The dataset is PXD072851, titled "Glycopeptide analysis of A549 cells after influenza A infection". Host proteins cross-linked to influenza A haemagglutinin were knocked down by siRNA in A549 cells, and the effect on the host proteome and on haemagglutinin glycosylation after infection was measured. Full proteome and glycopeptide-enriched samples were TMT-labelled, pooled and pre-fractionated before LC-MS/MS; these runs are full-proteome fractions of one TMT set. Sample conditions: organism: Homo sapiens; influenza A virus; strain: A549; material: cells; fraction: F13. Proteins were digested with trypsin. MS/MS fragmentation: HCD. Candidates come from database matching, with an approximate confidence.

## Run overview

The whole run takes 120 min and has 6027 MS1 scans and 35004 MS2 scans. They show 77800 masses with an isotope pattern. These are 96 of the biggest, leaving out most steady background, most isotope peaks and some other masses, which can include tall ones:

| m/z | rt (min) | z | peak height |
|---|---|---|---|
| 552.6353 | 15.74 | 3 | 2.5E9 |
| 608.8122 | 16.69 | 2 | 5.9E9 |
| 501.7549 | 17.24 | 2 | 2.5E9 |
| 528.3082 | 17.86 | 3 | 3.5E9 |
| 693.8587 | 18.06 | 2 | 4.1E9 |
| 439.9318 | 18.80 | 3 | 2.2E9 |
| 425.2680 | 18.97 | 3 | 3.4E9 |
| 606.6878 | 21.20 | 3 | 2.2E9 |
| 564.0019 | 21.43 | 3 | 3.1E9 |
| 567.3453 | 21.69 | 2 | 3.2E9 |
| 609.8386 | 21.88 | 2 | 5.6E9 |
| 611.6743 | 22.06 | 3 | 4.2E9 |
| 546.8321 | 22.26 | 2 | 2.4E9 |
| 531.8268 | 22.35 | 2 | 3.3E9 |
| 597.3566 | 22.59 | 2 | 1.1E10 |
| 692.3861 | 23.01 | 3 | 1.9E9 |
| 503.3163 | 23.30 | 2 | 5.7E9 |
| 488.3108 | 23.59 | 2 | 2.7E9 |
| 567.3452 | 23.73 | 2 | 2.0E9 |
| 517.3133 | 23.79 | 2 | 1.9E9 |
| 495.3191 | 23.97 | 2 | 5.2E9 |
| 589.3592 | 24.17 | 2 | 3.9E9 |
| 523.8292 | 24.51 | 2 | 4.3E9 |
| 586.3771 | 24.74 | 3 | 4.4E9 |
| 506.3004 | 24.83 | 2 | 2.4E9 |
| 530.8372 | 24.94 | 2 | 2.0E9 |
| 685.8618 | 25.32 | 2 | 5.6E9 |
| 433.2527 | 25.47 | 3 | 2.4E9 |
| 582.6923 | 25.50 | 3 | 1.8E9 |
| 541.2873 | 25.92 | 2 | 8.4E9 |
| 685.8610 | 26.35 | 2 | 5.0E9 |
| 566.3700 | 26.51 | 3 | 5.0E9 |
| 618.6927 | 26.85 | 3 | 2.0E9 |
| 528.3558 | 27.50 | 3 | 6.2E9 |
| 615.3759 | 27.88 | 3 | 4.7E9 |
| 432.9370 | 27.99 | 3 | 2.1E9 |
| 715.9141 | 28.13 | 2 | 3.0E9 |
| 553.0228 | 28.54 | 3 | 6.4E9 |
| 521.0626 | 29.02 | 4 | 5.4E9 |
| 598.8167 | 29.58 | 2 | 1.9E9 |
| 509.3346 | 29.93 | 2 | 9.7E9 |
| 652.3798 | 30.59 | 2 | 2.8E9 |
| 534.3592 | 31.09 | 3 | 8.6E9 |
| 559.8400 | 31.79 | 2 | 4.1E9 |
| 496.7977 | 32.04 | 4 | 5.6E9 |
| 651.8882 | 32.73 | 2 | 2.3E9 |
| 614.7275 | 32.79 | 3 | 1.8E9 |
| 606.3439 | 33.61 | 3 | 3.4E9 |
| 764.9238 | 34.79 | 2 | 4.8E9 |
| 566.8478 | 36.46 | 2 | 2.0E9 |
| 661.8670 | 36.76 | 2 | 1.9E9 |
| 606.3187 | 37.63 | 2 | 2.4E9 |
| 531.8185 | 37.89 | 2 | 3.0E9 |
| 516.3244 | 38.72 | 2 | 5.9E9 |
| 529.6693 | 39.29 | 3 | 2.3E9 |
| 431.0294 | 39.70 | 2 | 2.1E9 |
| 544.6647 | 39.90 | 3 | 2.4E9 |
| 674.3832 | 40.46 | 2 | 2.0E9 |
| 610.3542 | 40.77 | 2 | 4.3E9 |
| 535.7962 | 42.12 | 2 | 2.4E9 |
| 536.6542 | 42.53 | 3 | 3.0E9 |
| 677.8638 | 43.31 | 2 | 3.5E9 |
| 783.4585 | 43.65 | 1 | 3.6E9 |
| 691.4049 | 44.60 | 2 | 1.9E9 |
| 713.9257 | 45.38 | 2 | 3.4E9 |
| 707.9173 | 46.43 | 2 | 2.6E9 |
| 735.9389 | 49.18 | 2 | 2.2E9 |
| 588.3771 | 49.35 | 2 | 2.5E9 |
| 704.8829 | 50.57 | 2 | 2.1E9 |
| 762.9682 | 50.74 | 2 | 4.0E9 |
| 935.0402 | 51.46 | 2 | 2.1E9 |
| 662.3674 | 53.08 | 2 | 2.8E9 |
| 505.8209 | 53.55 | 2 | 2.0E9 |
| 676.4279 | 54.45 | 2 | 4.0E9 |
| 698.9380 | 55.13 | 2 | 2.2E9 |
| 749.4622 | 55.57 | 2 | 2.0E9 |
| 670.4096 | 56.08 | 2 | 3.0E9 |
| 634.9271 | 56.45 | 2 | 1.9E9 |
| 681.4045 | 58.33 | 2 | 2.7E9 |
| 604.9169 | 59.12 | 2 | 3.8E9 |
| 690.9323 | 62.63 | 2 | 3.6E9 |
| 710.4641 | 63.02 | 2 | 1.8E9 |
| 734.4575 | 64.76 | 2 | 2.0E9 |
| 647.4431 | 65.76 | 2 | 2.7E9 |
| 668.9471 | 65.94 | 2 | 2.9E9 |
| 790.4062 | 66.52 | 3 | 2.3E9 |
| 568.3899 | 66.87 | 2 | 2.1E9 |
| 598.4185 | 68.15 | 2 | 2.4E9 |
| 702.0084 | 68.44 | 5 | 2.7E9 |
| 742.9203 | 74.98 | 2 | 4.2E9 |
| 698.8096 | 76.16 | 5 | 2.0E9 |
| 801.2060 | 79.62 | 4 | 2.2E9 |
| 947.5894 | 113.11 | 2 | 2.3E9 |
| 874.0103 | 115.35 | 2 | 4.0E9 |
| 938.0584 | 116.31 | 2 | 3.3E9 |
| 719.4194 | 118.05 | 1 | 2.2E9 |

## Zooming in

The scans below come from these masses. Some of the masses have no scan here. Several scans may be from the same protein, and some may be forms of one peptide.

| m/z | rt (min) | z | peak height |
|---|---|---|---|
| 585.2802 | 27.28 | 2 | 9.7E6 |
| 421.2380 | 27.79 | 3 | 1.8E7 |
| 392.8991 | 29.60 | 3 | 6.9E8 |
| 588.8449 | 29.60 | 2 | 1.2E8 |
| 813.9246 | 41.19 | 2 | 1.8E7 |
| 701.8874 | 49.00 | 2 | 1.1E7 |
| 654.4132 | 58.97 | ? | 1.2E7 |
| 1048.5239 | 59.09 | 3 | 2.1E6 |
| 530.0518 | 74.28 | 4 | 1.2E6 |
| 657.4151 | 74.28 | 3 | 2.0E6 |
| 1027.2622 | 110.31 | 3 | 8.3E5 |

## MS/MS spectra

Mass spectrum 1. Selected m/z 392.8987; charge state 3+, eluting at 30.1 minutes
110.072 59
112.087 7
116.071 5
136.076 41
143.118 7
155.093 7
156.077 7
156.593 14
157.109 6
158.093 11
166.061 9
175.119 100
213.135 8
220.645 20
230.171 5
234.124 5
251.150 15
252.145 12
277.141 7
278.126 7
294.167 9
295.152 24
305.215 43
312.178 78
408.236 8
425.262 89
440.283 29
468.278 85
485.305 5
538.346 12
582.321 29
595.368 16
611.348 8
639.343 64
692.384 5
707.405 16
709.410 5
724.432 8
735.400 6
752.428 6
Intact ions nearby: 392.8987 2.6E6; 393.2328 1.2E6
Identified fragments: 175.119 [y1+ +R], 312.178 [y2+ +H], 156.593 [y2++], 425.262 [y3+ +I], 213.135 [y3++], 538.346 [y4+ +L], 595.368 [y5+ +G], 709.410 [y6+ +N], 468.278 [b1+ +(tmtpro)-Y], 582.321 [b2+ +N], 639.343 [b3+ +G], 752.428 [b4+ +L], 157.109 [y1-H2O+], 158.093 [y1-NH3+], 294.167 [y2-H2O+], 295.152 [y2-NH3+], 408.236 [y3-NH3+], 692.384 [y6-NH3+], 735.400 [b4-NH3+], 440.283 [a1+], 611.348 [a3+], 724.432 [a4+], 251.150 [internal IH], 110.072 [imm(H)], 112.087 [imm(R-NH3)], 136.076 [imm(Y)], 305.215 [tag ion]
Leading candidate: (tmtpro)-YNGLIHR
Probability correct: 99%
From: Large ribosomal subunit protein eL28 (RPL28, P46779)

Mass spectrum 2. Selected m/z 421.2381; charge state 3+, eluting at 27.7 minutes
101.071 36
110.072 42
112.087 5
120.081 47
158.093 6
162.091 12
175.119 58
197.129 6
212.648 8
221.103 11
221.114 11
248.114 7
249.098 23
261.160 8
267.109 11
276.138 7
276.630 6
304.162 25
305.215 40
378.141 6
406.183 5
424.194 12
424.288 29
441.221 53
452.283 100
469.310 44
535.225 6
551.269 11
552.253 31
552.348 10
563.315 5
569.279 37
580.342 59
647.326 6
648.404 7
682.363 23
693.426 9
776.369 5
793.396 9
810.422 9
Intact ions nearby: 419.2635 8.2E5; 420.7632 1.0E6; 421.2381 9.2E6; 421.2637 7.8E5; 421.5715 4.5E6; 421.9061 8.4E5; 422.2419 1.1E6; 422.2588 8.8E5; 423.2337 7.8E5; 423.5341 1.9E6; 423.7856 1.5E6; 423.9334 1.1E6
Identified fragments: 175.119 [y1+ +R], 304.162 [y2+ +E], 441.221 [y3+ +H], 221.114 [y3++], 569.279 [y4+ +Q], 682.363 [y5+ +L], 810.422 [y6+ +Q], 452.283 [b1+ +(tmtpro)-F], 580.342 [b2+ +Q], 693.426 [b3+ +L], 158.093 [y1-NH3+], 424.194 [y3-NH3+], 551.269 [y4-H2O+], 552.253 [y4-NH3+], 276.138 [y4-H2O++], 276.630 [y4-NH3++], 793.396 [y6-NH3+], 563.315 [b2-NH3+], 424.288 [a1+], 552.348 [a2+], 249.098 [internal HE-H2O], 267.109 [internal HE], 101.071 [imm(Q)], 110.072 [imm(H)], 112.087 [imm(R-NH3)], 120.081 [imm(F)], 305.215 [tag ion]
Leading candidate: (tmtpro)-FQLQHER
Probability correct: 99%
From: Mitochondrial thiamine pyrophosphate carrier (SLC25A19, Q9HC21)

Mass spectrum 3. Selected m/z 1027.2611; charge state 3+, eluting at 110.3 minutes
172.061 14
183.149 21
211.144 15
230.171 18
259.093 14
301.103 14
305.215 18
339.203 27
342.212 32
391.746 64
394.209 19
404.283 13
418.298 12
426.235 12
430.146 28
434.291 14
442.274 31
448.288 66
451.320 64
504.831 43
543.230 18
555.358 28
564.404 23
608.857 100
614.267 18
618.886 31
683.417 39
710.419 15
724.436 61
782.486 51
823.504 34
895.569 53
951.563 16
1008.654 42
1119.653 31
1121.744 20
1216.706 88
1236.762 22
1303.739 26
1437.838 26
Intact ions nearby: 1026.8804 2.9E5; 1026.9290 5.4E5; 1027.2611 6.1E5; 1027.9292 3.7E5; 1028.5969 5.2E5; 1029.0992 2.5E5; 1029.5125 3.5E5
Identified fragments: 451.320 [y1+ +K(tmtpro)], 564.404 [y2+ +L], 724.436 [y3+ +C(cam)], 823.504 [y4+ +V], 951.563 [y5+ +Q], 1119.653 [y7+ +PA], 1216.706 [y8+ +P], 608.857 [y8++], 1303.739 [y9+ +S], 442.274 [b1+ +(tmtpro)-H], 555.358 [b2+ +L], 683.417 [b3+ +Q], 342.212 [b3++], 782.486 [b4+ +V], 391.746 [b4++], 895.569 [b5+ +I], 448.288 [b5++], 1008.654 [b6+ +L], 504.831 [b6++], 1121.744 [b7+ +L], 1236.762 [b8+ +D], 618.886 [b8++], 1437.838 [b10+ +SN], 434.291 [y1-NH3+], 710.419 [b10-H2O++], 183.149 [internal PL-CO], 211.144 [internal PL], 339.203 [internal PLQ], 394.209 [internal PPAQ], 426.235 [internal PLQS], 305.215 [tag ion]
Leading candidate: (tmtpro)-HLQVILLDSNPLQSPPAQVC(cam)LK(tmtpro) as its M+1 isotope
Probability correct: 98%
From: Leucine-rich repeat and calponin homology domain-containing protein 4 (LRCH4, O75427)

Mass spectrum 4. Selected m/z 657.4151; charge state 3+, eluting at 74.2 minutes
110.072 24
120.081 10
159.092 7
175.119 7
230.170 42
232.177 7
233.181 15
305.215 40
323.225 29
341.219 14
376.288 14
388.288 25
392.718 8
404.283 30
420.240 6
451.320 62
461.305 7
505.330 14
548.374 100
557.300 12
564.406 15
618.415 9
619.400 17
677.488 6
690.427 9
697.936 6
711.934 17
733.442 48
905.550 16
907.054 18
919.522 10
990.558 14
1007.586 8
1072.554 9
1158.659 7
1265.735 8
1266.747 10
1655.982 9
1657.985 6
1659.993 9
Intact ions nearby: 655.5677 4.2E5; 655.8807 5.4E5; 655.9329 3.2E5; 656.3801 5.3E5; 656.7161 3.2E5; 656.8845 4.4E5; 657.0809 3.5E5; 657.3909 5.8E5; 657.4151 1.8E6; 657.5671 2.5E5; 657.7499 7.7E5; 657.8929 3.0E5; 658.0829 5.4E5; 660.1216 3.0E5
Identified fragments: 451.320 [y1+ +K(tmtpro)], 548.374 [y2+ +P], 619.400 [y5++ +WAK(tmtpro)], 404.283 [b1+ +(tmtpro)-V], 505.330 [b2+ +T], 618.415 [b3+ +L], 733.442 [b4+ +D], 919.522 [b5+ +W], 990.558 [b6+ +A], 711.934 [b7++ +K(tmtpro)], 376.288 [a1+], 690.427 [internal WAK(tmtpro)], 159.092 [imm(W)], 305.215 [tag ion]
Leading candidate: (tmtpro)-VTLDWAK(tmtpro)PK(tmtpro)
Probability correct: 99%
From: Nucleolin (NCL, P19338)

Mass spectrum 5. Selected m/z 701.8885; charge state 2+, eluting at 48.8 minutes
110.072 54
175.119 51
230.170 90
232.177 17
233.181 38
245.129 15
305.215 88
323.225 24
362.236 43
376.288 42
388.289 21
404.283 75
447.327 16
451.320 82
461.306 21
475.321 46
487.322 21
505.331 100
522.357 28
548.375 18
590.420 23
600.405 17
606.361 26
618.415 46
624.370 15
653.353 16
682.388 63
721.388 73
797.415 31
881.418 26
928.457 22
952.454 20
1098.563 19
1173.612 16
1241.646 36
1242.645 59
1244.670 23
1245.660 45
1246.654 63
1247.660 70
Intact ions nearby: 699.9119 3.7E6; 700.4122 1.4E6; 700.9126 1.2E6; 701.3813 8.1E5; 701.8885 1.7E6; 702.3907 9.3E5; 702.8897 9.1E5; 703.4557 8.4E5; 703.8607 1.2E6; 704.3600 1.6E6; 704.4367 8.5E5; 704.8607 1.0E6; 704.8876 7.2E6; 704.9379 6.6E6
Identified fragments: 451.320 [y1+ +K(tmtpro)], 522.357 [y2+ +A], 682.388 [y3+ +C(cam)], 797.415 [y4+ +D], 928.457 [y5+ +M], 362.236 [b1+ +(tmtpro)-G], 475.321 [b2+ +L], 606.361 [b3+ +M], 721.388 [b4+ +D], 881.418 [b5+ +C(cam)], 952.454 [b6+ +A], 505.331 [y2-NH3+], 447.327 [a2+], 305.215 [tag ion]
Leading candidate: (tmtpro)-GLMDC(cam)AK(tmtpro)
Probability correct: 99%
From: Mitochondrial thiamine pyrophosphate carrier (SLC25A19, Q9HC21)

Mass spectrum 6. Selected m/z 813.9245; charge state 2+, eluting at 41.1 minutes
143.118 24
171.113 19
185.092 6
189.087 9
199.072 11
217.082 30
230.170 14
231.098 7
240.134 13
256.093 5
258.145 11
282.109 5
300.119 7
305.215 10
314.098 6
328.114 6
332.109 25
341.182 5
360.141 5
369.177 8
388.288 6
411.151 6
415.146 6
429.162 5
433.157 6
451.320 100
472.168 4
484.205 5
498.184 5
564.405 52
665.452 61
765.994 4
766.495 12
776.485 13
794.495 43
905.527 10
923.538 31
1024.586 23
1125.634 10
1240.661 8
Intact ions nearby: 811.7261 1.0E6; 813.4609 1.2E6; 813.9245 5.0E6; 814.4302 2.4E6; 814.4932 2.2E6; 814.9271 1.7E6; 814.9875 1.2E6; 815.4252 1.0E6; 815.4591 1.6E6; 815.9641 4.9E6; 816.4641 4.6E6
Identified fragments: 451.320 [y1+ +K(tmtpro)], 564.405 [y2+ +L], 665.452 [y3+ +T], 794.495 [y4+ +E], 923.538 [y5+ +E], 1024.586 [y6+ +T], 1125.634 [y7+ +T], 1240.661 [y8+ +D], 171.113 [b2+ +GL], 258.145 [b3+ +S], 776.485 [y4-H2O+], 905.527 [y5-H2O+], 240.134 [b3-H2O+], 369.177 [b4-H2O+], 484.205 [b5-H2O+], 143.118 [a2+], 189.087 [internal SE-CO], 199.072 [internal SE-H2O], 217.082 [internal SE], 231.098 [internal TE], 314.098 [internal SED-H2O], 332.109 [internal SED], 360.141 [internal TEE], 433.157 [internal SEDT], 305.215 [tag ion]
Leading candidate: GLSEDTTEETLK(tmtpro)
Probability correct: 99%
From: Nucleolin (NCL, P19338)

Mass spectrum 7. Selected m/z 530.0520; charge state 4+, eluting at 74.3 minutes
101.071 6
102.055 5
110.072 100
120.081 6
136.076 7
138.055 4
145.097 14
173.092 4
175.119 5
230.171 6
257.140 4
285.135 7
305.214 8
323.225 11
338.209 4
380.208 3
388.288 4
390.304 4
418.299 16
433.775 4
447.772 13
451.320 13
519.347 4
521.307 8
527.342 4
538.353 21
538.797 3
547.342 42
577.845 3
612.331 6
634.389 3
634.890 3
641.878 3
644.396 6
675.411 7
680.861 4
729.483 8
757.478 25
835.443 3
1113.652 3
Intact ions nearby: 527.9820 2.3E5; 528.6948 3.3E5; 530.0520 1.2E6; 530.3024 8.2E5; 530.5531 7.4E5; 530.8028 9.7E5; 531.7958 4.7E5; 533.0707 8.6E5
Identified fragments: 451.320 [y1+ +K(tmtpro)], 538.353 [y2+ +S], 675.411 [y3+ +H], 338.209 [y3++], 835.443 [y4+ +C(cam)], 538.797 [y6++ +LQ], 612.331 [y7++ +F], 680.861 [y8++ +H], 418.299 [b1+ +(tmtpro)-L], 547.342 [b2+ +E], 644.396 [b3+ +P], 757.478 [b4+ +L], 447.772 [b5++ +H], 521.307 [b6++ +F], 577.845 [b7++ +L], 641.878 [b8++ +Q], 390.304 [a1+], 519.347 [a2+], 729.483 [a4+], 257.140 [internal HF-CO], 285.135 [internal HF], 101.071 [imm(Q)], 102.055 [imm(E)], 110.072 [imm(H)], 120.081 [imm(F)], 305.214 [tag ion]
Leading candidate: (tmtpro)-LEPLHFLQC(cam)HSK(tmtpro)
Probability correct: 99%
From: Leucine-rich repeat and WD repeat-containing protein 1 (LRWD1, Q9UFC0)

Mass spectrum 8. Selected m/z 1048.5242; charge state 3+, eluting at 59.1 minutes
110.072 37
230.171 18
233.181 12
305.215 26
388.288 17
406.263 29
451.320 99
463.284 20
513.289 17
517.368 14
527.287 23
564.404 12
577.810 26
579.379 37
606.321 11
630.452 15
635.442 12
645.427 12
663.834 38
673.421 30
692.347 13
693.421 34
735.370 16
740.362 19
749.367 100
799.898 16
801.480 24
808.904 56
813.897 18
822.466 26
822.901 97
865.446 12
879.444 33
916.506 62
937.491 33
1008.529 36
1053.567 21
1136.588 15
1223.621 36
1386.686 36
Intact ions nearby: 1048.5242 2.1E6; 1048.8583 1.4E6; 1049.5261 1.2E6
Identified fragments: 451.320 [y1+ +K(tmtpro)], 579.379 [y2+ +Q], 693.421 [y3+ +N], 822.466 [y4+ +E], 937.491 [y5+ +D], 1008.529 [y6+ +A], 1136.588 [y7+ +Q], 1223.621 [y8+ +S], 1386.686 [y9+ +Y], 406.263 [b1+ +(tmtpro)-T], 463.284 [b2+ +G], 673.421 [b4+ +PI], 801.480 [b5+ +Q], 916.506 [b6+ +D], 1053.567 [b7+ +H], 527.287 [b7++], 577.810 [b8++ +T], 606.321 [b9++ +G], 663.834 [b10++ +D], 692.347 [b11++ +G], 749.367 [b12++ +N], 822.901 [b13++ +F], 879.444 [b14++ +I], 740.362 [b12-H2O++], 813.897 [b13-H2O++], 645.427 [a4+], 110.072 [imm(H)], 305.215 [tag ion]
Leading candidate: (tmtpro)-TGPIQDHTGDGNFIYSQADENQK(tmtpro)
Probability correct: 99%
From: Neuropilin-1 (NRP1, O14786)

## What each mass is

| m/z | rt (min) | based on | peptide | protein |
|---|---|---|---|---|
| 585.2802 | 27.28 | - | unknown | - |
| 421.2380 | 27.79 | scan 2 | (tmtpro)-FQLQHER | SLC25A19 |
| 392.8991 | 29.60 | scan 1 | (tmtpro)-YNGLIHR | RPL28 |
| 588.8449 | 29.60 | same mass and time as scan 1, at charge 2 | (tmtpro)-YNGLIHR | RPL28 |
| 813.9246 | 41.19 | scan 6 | GLSEDTTEETLK(tmtpro) | NCL |
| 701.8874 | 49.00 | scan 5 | (tmtpro)-GLMDC(cam)AK(tmtpro) | SLC25A19 |
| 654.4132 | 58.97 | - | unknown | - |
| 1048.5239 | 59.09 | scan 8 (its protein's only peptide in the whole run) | (tmtpro)-TGPIQDHTGDGNFIYSQADENQK(tmtpro) | NRP1 (rests on one peptide) |
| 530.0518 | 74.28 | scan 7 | (tmtpro)-LEPLHFLQC(cam)HSK(tmtpro) | LRWD1 |
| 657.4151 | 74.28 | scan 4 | (tmtpro)-VTLDWAK(tmtpro)PK(tmtpro) | NCL |
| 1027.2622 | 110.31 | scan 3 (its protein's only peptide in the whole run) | (tmtpro)-HLQVILLDSNPLQSPPAQVC(cam)LK(tmtpro) as its M+1 isotope | LRCH4 (rests on one peptide) |

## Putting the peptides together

- Scans 2 and 5: 2 peptides of Mitochondrial thiamine pyrophosphate carrier (SLC25A19, Q9HC21). These scans cover residues 43-49 and 264-270 of its 320 residues.
- Scans 4 and 6: 2 peptides of Nucleolin (NCL, P19338). These scans cover residues 578-589 and 640-648 of its 710 residues.